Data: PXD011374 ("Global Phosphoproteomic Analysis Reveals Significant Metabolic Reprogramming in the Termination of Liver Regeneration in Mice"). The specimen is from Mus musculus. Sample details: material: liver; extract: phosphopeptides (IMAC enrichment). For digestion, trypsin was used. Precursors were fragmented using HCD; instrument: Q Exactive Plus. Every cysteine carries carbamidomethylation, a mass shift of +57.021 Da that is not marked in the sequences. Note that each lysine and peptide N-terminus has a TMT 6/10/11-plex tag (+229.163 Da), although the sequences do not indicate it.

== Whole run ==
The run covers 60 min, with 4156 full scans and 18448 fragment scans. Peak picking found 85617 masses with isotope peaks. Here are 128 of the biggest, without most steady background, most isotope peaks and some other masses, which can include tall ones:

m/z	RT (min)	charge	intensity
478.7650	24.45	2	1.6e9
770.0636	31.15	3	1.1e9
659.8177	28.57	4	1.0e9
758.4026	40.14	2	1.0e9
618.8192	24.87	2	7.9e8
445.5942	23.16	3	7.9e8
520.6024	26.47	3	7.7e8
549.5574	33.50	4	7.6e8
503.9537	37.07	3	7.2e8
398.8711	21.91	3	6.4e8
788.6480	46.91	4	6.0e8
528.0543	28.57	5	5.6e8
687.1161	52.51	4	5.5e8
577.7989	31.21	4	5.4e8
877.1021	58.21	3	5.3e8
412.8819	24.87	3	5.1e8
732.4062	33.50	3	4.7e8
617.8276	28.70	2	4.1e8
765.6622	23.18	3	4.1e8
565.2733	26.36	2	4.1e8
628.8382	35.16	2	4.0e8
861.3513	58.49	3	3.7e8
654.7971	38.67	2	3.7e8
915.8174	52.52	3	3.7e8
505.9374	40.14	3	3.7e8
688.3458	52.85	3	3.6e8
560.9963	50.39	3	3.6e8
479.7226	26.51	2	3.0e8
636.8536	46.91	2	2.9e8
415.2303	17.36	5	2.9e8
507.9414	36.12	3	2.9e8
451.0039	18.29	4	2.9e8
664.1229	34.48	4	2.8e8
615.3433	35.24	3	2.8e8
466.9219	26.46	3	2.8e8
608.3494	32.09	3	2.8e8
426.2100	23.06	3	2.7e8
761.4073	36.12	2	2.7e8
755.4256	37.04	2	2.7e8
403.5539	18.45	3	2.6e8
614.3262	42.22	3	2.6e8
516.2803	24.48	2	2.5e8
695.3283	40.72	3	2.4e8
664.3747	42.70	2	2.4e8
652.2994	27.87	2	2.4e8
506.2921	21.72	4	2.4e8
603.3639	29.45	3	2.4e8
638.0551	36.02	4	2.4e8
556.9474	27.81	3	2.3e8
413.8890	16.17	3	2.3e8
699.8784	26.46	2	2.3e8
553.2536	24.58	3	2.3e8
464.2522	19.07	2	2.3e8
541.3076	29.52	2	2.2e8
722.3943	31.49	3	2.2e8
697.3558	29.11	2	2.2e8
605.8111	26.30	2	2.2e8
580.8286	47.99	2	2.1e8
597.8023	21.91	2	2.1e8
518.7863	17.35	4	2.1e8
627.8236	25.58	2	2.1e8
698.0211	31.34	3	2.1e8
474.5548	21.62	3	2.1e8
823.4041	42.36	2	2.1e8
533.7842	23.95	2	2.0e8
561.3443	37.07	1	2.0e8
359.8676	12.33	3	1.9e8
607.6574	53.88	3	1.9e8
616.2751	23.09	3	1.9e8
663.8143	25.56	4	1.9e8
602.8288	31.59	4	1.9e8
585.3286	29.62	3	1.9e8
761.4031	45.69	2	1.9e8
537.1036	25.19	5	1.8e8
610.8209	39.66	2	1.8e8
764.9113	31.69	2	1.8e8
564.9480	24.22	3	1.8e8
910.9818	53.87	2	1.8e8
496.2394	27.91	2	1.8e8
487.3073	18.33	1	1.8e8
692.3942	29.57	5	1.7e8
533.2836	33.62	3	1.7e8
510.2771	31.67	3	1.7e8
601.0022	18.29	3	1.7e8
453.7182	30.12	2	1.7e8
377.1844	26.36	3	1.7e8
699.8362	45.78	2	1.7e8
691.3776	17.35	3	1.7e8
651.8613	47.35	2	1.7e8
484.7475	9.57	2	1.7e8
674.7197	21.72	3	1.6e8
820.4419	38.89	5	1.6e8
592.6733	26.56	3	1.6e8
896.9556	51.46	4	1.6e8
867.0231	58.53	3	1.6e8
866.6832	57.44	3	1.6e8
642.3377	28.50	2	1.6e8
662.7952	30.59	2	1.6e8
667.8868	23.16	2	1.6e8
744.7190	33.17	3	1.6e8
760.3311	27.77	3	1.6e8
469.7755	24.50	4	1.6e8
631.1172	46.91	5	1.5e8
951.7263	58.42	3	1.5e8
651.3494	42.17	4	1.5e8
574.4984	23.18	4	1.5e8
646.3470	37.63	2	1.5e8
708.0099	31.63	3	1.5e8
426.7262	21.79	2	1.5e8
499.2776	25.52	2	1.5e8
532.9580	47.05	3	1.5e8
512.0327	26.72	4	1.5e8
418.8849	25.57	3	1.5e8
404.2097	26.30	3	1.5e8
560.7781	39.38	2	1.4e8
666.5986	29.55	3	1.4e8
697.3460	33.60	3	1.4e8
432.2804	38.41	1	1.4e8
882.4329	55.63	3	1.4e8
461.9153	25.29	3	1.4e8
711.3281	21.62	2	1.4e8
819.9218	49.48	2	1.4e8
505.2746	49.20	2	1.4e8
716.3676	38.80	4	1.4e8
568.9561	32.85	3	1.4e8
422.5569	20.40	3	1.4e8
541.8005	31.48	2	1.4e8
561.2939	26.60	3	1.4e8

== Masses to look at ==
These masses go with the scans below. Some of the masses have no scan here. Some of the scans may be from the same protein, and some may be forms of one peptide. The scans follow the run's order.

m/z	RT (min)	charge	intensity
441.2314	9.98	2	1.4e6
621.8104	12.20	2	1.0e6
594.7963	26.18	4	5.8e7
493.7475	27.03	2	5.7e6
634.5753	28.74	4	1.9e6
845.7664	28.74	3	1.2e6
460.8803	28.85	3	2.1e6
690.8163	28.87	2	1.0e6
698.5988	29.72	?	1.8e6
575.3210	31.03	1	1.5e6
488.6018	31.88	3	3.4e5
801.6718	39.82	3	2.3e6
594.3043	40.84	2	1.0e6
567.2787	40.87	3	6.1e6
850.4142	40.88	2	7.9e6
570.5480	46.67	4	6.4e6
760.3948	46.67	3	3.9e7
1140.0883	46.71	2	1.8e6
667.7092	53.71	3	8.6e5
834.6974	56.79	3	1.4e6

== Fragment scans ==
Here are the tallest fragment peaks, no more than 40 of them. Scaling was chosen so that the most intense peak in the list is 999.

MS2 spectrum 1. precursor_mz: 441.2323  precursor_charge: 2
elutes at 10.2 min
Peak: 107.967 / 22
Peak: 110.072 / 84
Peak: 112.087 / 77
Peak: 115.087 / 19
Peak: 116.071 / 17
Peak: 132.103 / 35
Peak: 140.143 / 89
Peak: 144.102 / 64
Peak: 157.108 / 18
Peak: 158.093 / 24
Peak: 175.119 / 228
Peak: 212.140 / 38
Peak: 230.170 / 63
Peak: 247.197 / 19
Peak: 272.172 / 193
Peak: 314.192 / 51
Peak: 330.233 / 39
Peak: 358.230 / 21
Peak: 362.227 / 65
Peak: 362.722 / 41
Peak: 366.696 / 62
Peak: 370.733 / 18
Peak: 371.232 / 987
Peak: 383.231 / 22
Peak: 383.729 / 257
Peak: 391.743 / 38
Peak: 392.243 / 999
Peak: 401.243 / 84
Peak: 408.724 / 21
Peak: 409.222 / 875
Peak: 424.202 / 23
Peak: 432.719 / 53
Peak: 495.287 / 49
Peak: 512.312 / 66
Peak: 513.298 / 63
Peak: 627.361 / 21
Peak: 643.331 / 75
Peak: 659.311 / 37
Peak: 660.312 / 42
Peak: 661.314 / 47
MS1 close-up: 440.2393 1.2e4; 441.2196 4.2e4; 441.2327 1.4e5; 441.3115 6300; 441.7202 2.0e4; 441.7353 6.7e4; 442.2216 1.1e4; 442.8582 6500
Peak identities: none
ID: none found

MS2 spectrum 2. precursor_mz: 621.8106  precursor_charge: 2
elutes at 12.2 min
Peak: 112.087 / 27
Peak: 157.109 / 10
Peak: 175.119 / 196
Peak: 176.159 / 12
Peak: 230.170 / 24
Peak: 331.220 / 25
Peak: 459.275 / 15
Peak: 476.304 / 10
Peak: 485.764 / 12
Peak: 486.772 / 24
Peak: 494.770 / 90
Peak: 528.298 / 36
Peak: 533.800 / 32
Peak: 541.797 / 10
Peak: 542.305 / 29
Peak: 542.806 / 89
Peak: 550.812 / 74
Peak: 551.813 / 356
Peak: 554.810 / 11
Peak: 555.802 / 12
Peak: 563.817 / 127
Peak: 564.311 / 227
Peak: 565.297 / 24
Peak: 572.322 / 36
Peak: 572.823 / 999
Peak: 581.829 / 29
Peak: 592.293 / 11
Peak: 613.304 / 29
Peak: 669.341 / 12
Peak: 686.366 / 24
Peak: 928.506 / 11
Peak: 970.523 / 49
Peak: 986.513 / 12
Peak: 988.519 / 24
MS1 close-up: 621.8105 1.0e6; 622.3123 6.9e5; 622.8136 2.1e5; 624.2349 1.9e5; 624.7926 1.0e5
Peak identities:
imm. R-NH3	112.087
y1-H2O	157.109
y1	175.119
cleaved tag	230.170
b1	331.220
b2	459.275
b7-H3PO4++	485.764
b3-H3PO4	528.298
parent-H3PO4++	572.823
parent-NH3++	613.304
y6-H3PO4	686.366
b7-H3PO4	970.523
ID: TQS[Phospho]GQTRR (prob. 0.45); else TQSGQT[Phospho]RR (prob. 0.15)
Protein: G protein-regulated inducer of neurite outgrowth 3 (Gprin3, Q8BWS5), if the peptide is right

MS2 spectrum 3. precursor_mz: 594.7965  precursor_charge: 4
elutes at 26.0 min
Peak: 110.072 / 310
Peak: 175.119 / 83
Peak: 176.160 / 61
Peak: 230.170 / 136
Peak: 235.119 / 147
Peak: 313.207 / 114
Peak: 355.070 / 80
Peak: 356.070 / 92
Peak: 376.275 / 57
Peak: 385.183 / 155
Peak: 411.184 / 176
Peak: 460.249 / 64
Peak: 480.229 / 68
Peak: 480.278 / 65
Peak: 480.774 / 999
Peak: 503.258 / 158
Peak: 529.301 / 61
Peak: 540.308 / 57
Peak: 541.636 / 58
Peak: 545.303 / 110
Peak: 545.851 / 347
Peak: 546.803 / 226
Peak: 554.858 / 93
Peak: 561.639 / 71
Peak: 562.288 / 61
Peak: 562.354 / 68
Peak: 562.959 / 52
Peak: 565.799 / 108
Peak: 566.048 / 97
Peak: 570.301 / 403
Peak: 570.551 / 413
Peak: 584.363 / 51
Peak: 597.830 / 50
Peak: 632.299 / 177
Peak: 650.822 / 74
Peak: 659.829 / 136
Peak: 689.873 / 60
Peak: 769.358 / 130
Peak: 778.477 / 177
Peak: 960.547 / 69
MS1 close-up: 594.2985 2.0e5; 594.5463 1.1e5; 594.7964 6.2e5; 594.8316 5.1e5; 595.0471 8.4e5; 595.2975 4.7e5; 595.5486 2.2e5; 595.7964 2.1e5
Peak identities:
imm. H	110.072
y1	175.119
cleaved tag	230.170
internal-PH	235.119
y7-H3PO4++	385.183
b4++	480.774
y5-H3PO4	503.258
b5++	529.301
parent-H3PO4++++	570.301
parent-H3PO4++++ 13C	570.551
b6++	597.830
y6-H3PO4	632.299
y12-H3PO4++	659.829
b8-H2O++	689.873
y7-H3PO4	769.358
b4	960.547
ID: KEEDPHTTLHETAS[Phospho]SR (prob. 0.40); else KEEDPHTTLHETASS[Phospho]R (prob. 0.30); else KEEDPHTTLHET[Phospho]ASSR (prob. 0.20)
Protein: Phospholipid phosphatase 1 (Plpp1, Q61469)

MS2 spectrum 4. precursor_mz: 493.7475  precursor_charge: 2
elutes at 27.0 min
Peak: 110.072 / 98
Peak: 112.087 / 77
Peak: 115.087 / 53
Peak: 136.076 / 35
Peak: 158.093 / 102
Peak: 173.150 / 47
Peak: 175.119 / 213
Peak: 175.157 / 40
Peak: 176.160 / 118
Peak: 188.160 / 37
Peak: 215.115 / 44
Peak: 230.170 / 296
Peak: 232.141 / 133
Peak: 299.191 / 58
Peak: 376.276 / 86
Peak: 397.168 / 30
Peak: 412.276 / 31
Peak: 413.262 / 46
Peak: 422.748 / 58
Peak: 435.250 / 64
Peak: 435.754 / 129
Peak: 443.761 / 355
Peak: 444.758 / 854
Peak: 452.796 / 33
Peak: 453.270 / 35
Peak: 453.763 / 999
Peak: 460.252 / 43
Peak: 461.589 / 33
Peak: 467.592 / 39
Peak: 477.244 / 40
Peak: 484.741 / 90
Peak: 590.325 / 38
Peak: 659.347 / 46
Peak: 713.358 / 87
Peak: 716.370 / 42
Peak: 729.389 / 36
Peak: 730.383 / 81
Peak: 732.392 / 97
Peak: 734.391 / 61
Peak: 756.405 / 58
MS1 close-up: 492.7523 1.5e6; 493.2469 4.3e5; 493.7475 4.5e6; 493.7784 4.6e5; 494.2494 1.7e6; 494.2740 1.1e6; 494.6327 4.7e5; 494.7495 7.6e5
Peak identities:
imm. R-NH3	112.087
y1-NH3	158.093
y1	175.119
y2-NH3	215.115
cleaved tag	230.170
y2	232.141
b1	397.168
b2-H3PO4	412.276
parent-H3PO4++	444.758
y5	477.244
parent-H2O++	484.741
y6	590.325
ID: S[Phospho]ISASGR (prob. 0.55); else S[Phospho]LSGTGR (prob. 0.10)

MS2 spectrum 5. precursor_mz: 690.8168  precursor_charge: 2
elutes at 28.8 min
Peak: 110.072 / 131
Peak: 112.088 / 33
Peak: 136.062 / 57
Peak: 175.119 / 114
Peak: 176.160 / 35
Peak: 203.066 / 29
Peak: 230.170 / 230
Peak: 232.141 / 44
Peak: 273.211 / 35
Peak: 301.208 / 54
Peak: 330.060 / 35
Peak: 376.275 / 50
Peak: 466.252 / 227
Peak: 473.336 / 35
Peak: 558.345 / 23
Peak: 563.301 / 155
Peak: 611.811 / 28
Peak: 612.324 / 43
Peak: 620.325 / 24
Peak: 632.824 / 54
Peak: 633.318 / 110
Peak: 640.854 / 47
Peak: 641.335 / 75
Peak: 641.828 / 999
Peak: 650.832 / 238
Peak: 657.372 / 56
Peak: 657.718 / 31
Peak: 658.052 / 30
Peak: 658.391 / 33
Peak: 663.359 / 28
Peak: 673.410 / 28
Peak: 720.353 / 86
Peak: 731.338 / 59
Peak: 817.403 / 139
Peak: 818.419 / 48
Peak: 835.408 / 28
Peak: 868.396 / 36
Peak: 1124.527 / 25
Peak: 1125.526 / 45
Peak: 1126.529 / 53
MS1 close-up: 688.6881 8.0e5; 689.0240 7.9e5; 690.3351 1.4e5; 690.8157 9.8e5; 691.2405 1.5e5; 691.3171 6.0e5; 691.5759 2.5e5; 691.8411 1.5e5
Peak identities:
imm. H	110.072
imm. R-NH3	112.088
y1	175.119
cleaved tag	230.170
y2	232.141
a1	273.211
b1	301.208
y4	466.252
b3	563.301
b4	620.325
parent-H3PO4++	641.828
y8-H3PO4	720.353
b7-H3PO4	817.403
ID: AFDGAGS[Phospho]PHGR (prob. 0.99)
Protein: RelA-associated inhibitor (Ppp1r13l, Q5I1X5)

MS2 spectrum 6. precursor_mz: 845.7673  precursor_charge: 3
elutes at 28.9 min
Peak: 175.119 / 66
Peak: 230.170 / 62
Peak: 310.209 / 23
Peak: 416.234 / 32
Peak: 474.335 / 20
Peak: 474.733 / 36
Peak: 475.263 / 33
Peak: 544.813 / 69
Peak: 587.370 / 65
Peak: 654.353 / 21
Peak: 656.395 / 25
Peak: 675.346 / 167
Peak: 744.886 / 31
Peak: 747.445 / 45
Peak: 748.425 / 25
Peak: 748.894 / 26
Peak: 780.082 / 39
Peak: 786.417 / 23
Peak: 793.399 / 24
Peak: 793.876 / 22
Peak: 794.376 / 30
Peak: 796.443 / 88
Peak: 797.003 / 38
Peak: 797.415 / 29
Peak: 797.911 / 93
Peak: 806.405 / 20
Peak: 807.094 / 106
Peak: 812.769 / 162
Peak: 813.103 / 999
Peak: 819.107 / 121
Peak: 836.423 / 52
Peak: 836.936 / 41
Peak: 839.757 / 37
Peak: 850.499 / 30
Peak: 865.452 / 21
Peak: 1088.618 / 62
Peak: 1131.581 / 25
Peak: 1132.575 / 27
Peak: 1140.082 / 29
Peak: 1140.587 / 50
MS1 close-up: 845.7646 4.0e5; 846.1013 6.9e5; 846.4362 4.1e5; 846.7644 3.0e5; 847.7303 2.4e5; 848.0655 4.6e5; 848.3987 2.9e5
Peak identities:
y1	175.119
cleaved tag	230.170
y3++	310.209
y6++	475.263
b6-H3PO4++	544.813
y10++	675.346
b10-H3PO4++	744.886
b10++	793.876
y12++	794.376
parent-H3PO4+++	813.103
parent-H2O+++	839.757
b6-H3PO4	1088.618
ID: TKEMAS[Phospho]PSSESNESKR (prob. 0.85)
Protein: SEC23-interacting protein (Sec23ip, Q6NZC7)

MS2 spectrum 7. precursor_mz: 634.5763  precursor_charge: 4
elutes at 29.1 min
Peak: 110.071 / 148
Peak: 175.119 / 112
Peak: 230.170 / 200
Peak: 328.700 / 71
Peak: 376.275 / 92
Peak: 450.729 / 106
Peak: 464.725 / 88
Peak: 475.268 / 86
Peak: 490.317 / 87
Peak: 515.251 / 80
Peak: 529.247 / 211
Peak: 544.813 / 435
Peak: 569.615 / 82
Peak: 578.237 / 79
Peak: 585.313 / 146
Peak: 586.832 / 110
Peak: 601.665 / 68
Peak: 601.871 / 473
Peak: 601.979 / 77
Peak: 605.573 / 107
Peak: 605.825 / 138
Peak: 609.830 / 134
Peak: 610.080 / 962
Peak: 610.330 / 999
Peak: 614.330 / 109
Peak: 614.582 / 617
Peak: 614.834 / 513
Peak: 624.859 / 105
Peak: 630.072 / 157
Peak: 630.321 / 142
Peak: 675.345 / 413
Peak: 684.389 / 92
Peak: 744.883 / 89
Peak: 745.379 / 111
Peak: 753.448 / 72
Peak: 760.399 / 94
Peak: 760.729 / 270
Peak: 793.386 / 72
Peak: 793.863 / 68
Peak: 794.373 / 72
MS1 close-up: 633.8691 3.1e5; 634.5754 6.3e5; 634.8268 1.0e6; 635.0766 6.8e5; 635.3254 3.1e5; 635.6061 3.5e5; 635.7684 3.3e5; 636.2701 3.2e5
The same neutral mass as scan 6, at another charge and at about the same time. Recurring here: that scan's y1, y6++, y10++ and y12++.
Peak identities:
y1	175.119
cleaved tag	230.170
y6++	475.268
b6-H3PO4++	544.813
parent-H3PO4++++	610.080
parent-H3PO4++++ 13C	610.330
parent-H2O++++	630.072
parent-NH3++++	630.321
y10++	675.345
b10-H3PO4++	744.883
y12-H3PO4++	745.379
y12++	794.373
ID: TKEMAS[Phospho]PSSESNESKR (prob. 0.85)
Protein: SEC23-interacting protein (Sec23ip, Q6NZC7)

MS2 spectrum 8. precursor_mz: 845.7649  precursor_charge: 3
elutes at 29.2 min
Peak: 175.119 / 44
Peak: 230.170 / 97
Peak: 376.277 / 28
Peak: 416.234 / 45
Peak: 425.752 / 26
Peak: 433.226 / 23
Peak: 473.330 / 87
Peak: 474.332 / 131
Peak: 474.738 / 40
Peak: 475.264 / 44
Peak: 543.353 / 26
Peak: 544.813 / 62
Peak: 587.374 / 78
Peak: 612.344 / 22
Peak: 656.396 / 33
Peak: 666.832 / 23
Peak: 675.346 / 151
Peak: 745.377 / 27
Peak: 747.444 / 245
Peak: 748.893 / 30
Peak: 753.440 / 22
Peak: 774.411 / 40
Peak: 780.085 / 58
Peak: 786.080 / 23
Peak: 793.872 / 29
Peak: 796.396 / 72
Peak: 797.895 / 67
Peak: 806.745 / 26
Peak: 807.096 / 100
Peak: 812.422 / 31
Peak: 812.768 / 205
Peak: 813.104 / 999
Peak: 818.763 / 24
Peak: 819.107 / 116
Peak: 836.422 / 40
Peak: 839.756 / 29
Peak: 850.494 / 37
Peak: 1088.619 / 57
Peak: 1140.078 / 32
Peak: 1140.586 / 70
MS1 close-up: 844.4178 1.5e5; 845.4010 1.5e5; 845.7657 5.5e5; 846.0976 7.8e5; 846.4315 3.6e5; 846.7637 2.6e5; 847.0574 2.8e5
The same neutral mass as scan 7, at another charge and at about the same time. Shared peaks include that scan's y1, y6++ and y10++.
Peak identities:
y1	175.119
cleaved tag	230.170
y6++	475.264
b6-H3PO4++	544.813
y10-NH3++	666.832
y10++	675.346
y12-H3PO4++	745.377
b10++	793.872
parent-H3PO4+++	813.104
parent-H2O+++	839.756
b6-H3PO4	1088.619
ID: TKEMAS[Phospho]PSSESNESKR (prob. 0.90)
Protein: SEC23-interacting protein (Sec23ip, Q6NZC7)

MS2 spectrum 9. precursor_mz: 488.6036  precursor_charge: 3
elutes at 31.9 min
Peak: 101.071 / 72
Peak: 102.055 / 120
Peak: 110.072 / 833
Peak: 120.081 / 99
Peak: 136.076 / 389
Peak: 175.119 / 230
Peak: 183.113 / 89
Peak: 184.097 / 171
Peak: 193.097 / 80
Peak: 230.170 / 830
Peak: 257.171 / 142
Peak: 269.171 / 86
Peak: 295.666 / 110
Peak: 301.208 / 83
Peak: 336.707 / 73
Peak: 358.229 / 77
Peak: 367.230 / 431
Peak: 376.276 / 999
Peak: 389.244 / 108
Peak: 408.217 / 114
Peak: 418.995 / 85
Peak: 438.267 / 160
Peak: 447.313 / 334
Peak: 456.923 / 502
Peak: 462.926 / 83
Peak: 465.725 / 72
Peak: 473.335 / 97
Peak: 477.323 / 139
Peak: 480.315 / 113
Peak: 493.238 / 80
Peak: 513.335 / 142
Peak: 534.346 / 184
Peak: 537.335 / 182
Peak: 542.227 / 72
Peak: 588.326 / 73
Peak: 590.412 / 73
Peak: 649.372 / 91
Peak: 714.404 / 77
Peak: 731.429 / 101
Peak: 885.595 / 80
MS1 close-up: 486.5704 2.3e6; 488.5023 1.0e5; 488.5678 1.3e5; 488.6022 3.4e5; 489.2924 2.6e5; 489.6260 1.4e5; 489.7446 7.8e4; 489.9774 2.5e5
Peak identities:
imm. H	110.072
imm. Y	136.076
cleaved tag	230.170
b3++	269.171
b1	367.230
y1	376.276
b5++	408.217
y2	447.313
b6++	465.725
b2	480.315
y3	534.346
b3	537.335
y4	649.372
ID: HIGYDDSAK (prob. 0.99)
Protein: S-adenosylmethionine synthase isoform type-1 (Mat1a, Q91X83)

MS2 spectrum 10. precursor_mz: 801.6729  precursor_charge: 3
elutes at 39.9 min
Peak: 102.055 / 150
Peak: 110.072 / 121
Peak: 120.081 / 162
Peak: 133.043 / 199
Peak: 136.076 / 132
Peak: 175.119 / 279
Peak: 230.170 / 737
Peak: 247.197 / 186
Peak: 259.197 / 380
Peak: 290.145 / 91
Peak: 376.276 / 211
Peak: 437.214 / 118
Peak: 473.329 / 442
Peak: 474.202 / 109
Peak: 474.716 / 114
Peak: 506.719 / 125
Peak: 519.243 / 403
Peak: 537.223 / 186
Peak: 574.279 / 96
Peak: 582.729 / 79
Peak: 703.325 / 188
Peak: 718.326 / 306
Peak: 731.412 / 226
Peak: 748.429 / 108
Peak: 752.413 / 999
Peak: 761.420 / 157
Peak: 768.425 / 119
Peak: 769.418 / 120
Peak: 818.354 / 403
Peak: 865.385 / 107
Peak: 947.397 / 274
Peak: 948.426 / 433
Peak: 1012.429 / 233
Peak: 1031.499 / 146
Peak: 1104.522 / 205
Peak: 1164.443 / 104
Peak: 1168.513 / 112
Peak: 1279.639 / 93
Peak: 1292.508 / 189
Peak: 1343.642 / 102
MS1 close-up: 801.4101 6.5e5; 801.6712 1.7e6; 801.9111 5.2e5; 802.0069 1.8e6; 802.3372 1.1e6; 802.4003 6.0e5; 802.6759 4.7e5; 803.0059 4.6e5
Peak identities:
imm. E	102.055
imm. H	110.072
imm. F	120.081
imm. C(cam)	133.043
y1	175.119
cleaved tag	230.170
y2	290.145
y3	437.214
y8-CH4SO++	474.716
y8++	506.719
b2	519.243
y4	574.279
b4	703.325
y6	718.326
b5	818.354
b6	947.397
y8-CH4SO	948.426
y8	1012.429
y10-CH4SO	1104.522
b8	1164.443
y10	1168.513
b10	1292.508
ID: ECPSDECGAGVFM[Oxidation]GSHFDR (prob. 0.99)
Protein: Ubiquitin-ribosomal protein eS31 fusion protein (Rps27a, P62983)

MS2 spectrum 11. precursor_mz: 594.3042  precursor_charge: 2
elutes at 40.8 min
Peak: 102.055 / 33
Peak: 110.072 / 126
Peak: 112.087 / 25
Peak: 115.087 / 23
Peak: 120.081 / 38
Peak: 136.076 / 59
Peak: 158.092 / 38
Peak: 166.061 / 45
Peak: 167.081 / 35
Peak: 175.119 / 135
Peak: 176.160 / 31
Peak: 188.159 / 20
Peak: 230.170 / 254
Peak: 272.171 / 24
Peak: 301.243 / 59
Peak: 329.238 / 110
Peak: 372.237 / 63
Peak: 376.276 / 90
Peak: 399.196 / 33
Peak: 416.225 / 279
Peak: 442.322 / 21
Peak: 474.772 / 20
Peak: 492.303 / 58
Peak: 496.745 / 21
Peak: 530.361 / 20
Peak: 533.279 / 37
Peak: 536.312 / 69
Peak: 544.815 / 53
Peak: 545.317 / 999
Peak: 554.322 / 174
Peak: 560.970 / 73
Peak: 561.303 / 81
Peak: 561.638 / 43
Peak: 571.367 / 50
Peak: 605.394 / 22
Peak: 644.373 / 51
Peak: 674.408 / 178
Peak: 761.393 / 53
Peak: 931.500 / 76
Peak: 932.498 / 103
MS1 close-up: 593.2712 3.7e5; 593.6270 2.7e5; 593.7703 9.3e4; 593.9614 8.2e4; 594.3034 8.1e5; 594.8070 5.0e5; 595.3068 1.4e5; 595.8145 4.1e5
Peak identities:
imm. R-NH3	112.087
imm. Y	136.076
y1-NH3	158.092
y1	175.119
cleaved tag	230.170
a1	301.243
b1	329.238
y4-NH3	399.196
y4	416.225
b2	492.303
parent-H3PO4++	545.317
b4-H3PO4	674.408
y7-H3PO4	761.393
ID: VYLS[Phospho]PGSR (prob. 0.99)
Protein: Cyclin-dependent kinase inhibitor 1 (Cdkn1a, P39689)

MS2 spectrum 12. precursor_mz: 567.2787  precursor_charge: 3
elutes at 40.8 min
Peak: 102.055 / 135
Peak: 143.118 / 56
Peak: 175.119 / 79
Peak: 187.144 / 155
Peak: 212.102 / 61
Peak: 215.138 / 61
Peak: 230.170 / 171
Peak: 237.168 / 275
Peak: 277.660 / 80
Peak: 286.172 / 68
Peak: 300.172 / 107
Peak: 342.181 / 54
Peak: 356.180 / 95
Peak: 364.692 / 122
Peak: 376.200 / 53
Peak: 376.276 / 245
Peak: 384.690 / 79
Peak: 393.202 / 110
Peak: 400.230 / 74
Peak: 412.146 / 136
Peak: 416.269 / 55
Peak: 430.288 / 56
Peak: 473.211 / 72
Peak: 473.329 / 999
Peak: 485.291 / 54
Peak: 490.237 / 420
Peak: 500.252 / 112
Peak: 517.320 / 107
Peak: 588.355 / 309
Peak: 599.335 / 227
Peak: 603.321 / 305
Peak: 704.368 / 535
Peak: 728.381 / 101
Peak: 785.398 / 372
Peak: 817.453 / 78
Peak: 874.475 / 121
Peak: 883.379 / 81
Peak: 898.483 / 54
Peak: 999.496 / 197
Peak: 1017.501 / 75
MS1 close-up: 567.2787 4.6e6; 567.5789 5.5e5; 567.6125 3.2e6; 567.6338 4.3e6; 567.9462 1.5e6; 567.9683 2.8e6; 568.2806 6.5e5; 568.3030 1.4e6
Peak identities:
imm. E	102.055
y1	175.119
internal-LT-CO	187.144
internal-LT	215.138
cleaved tag	230.170
b2	416.269
y4-NH3	473.211
b3-H3PO4	485.291
y4	490.237
b4-H3PO4	599.335
y5	603.321
y6	704.368
b5-H3PO4	728.381
b6-H3PO4	785.398
y7	817.453
y8	874.475
b6	883.379
b7-H3PO4	898.483
ID: SVS[Phospho]NEGLTLNNSR (prob. 0.95)
Protein: Calmodulin-regulated spectrin-associated protein 2 (Camsap2, Q8C1B1)

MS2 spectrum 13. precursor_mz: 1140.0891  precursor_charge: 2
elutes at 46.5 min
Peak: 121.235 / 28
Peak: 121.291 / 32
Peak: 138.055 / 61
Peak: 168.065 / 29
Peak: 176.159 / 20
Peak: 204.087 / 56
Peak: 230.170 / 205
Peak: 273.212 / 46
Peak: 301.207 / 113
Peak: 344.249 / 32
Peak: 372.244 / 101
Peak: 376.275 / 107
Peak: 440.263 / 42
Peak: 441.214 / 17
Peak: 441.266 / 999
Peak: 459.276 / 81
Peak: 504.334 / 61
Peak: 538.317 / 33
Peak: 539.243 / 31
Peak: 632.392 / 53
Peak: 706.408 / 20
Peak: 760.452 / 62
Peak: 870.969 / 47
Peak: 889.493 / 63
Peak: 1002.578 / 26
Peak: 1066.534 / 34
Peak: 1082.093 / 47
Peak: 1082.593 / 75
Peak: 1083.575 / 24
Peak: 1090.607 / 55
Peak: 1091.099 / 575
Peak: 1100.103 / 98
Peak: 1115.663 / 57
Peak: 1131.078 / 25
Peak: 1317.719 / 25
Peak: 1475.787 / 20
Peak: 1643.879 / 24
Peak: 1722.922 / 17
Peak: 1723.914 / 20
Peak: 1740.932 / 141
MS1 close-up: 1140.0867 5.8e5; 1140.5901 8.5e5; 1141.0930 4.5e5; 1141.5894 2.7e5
Peak identities:
cleaved tag	230.170
a1	273.212
b1	301.207
a2	344.249
b2	372.244
y1	376.275
b3-H3PO4	441.266
y2	504.334
b4-H3PO4	538.317
b3	539.243
y3	632.392
b6-H3PO4	706.408
y4	760.452
y14++	870.969
y5	889.493
y6	1002.578
b10-H3PO4	1066.534
parent-H3PO4++	1091.099
y7	1115.663
parent-H2O++	1131.078
y9	1317.719
y11	1475.787
y13	1643.879
y14-H2O	1722.922
y14-NH3	1723.914
y14	1740.932
ID: AAS[Phospho]PPASASDLIEQQQK (prob. 0.99)
Protein: Striatin-interacting protein 1 (Strip1, Q8C079)

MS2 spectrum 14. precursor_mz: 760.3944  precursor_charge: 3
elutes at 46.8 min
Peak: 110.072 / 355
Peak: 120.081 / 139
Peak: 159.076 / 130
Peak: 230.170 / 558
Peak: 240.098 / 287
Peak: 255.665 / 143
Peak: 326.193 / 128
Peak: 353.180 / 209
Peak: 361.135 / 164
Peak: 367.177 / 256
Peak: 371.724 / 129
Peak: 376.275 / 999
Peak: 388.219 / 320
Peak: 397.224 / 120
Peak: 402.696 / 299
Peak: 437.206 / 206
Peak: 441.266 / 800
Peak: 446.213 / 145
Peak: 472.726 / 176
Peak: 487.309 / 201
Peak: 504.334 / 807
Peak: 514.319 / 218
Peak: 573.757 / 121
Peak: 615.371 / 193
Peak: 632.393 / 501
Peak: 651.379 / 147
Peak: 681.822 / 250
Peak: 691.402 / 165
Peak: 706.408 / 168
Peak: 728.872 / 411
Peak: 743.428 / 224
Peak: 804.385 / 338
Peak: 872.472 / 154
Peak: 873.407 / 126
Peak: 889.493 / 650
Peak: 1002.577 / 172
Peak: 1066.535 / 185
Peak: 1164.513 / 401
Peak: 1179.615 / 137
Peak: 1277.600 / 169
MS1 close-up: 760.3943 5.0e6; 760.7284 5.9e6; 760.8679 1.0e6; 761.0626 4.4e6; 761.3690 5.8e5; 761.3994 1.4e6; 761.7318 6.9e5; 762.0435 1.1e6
The same neutral mass as scan 13, at another charge and at about the same time. Shared peaks include scan 13's y1, y2, y3, y5 and y6.
Peak identities:
internal-AS	159.076
cleaved tag	230.170
internal-PPAS	353.180
internal-SASD	361.135
y1	376.275
b3-H3PO4	441.266
y2-NH3	487.309
y2	504.334
y3-NH3	615.371
y3	632.393
b6-H3PO4	706.408
y4-NH3	743.428
b6	804.385
y5-NH3	872.472
b7-H2O	873.407
y5	889.493
y6	1002.577
b10-H3PO4	1066.535
b10	1164.513
b11-H3PO4	1179.615
b11	1277.600
ID: AAS[Phospho]PPASASDLIEQQQK (prob. 0.99)
Protein: Striatin-interacting protein 1 (Strip1, Q8C079)

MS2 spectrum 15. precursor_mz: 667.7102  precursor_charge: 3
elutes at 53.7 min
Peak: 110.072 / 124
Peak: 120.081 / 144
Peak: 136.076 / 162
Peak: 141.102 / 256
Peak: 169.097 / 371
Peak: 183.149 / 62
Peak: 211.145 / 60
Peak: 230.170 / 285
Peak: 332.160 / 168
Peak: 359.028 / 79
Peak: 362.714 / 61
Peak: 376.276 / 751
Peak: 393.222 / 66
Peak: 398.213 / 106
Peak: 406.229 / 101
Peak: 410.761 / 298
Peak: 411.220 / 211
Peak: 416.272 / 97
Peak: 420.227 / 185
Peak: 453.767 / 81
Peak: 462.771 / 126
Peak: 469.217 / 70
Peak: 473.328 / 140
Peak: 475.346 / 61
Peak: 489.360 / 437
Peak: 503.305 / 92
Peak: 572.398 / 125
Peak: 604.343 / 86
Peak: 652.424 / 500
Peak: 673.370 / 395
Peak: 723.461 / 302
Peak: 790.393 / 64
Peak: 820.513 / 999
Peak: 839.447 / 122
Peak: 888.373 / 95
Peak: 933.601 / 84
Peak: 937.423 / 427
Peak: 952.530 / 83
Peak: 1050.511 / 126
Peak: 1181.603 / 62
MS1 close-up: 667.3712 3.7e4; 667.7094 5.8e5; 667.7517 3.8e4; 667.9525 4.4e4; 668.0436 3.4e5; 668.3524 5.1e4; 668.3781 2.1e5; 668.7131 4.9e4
Peak identities:
imm. Y	136.076
internal-PA-CO	141.102
internal-PA	169.097
internal-LP-CO	183.149
internal-LP	211.145
cleaved tag	230.170
internal-PAY	332.160
y1	376.276
y5++	410.761
b2	416.272
y2	489.360
b3	503.305
y3	652.424
b5-H3PO4	673.370
y4	723.461
y5	820.513
y6	933.601
b7-H2O	937.423
b8-H2O	1050.511
b9	1181.603
ID: SVSTS[Phospho]PSILPAYLK (prob. 0.95)
Protein: G protein-regulated inducer of neurite outgrowth 3 (Gprin3, Q8BWS5)

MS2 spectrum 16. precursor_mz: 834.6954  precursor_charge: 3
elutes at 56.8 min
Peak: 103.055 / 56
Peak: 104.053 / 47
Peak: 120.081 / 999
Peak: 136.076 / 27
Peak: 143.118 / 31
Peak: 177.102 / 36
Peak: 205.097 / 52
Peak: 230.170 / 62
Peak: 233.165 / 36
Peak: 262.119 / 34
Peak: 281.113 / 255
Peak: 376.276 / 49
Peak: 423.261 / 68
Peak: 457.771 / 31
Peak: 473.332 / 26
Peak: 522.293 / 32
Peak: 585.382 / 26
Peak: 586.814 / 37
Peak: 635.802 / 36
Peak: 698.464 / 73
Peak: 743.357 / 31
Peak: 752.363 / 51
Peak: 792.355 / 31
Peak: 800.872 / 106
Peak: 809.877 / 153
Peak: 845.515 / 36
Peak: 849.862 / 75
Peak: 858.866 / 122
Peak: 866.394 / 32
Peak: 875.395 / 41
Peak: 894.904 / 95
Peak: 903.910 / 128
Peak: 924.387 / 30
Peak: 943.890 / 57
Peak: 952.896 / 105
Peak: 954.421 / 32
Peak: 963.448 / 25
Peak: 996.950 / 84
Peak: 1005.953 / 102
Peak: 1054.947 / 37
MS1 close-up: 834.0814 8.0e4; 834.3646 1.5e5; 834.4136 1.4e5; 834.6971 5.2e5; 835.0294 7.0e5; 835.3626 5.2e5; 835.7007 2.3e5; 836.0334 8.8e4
Peak identities:
imm. M	104.053
imm. F	120.081
internal-GF-CO	177.102
internal-GF	205.097
cleaved tag	230.170
internal-GFG	262.119
y2	281.113
b3++	423.261
b4-H3PO4++	457.771
b5-H3PO4++	522.293
b6-H3PO4++	586.814
b6++	635.802
b2-H2O	698.464
b9-H3PO4++	752.363
b9-H2O++	792.355
b10-H3PO4++	809.877
b3	845.515
b10-H2O++	849.862
b10++	858.866
b11-H3PO4++	875.395
b12-H3PO4++	903.910
b11++	924.387
b12-H2O++	943.890
b12++	952.896
b14-H3PO4++	1005.953
b14++	1054.947
ID: KEES[Phospho]EESEDDMGFGLFD (prob. 0.99)
Protein: Large ribosomal subunit protein P1 (Rplp1, P47955)

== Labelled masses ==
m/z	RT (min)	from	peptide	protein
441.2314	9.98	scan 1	unlabelled	-
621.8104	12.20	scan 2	TQS[Phospho]GQTRR (only a guess)	Gprin3, if the peptide is right
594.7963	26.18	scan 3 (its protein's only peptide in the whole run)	KEEDPHTTLHETAS[Phospho]SR (site uncertain)	Plpp1 (rests on one peptide)
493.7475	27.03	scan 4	S[Phospho]ISASGR (uncertain)	-
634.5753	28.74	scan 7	TKEMAS[Phospho]PSSESNESKR	Sec23ip
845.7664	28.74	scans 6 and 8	TKEMAS[Phospho]PSSESNESKR	Sec23ip
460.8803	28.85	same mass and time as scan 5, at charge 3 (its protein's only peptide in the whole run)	AFDGAGS[Phospho]PHGR	Ppp1r13l (rests on one peptide)
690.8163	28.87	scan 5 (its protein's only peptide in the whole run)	AFDGAGS[Phospho]PHGR	Ppp1r13l (rests on one peptide)
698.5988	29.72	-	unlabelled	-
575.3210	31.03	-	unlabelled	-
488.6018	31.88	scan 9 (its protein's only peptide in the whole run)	HIGYDDSAK	Mat1a (rests on one peptide)
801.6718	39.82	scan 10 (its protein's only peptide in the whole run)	ECPSDECGAGVFM[Oxidation]GSHFDR	Rps27a (rests on one peptide)
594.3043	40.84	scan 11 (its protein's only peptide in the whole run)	VYLS[Phospho]PGSR	Cdkn1a (rests on one peptide)
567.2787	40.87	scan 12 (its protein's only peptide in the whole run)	SVS[Phospho]NEGLTLNNSR	Camsap2 (rests on one peptide)
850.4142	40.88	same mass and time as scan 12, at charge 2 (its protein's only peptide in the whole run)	SVS[Phospho]NEGLTLNNSR	Camsap2 (rests on one peptide)
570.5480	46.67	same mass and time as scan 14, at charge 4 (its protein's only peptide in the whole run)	AAS[Phospho]PPASASDLIEQQQK	Strip1 (rests on one peptide)
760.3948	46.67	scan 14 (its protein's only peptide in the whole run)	AAS[Phospho]PPASASDLIEQQQK	Strip1 (rests on one peptide)
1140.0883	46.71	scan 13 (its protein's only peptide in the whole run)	AAS[Phospho]PPASASDLIEQQQK	Strip1 (rests on one peptide)
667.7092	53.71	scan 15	SVSTS[Phospho]PSILPAYLK	Gprin3
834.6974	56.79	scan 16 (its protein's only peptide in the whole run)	KEES[Phospho]EESEDDMGFGLFD	Rplp1 (rests on one peptide)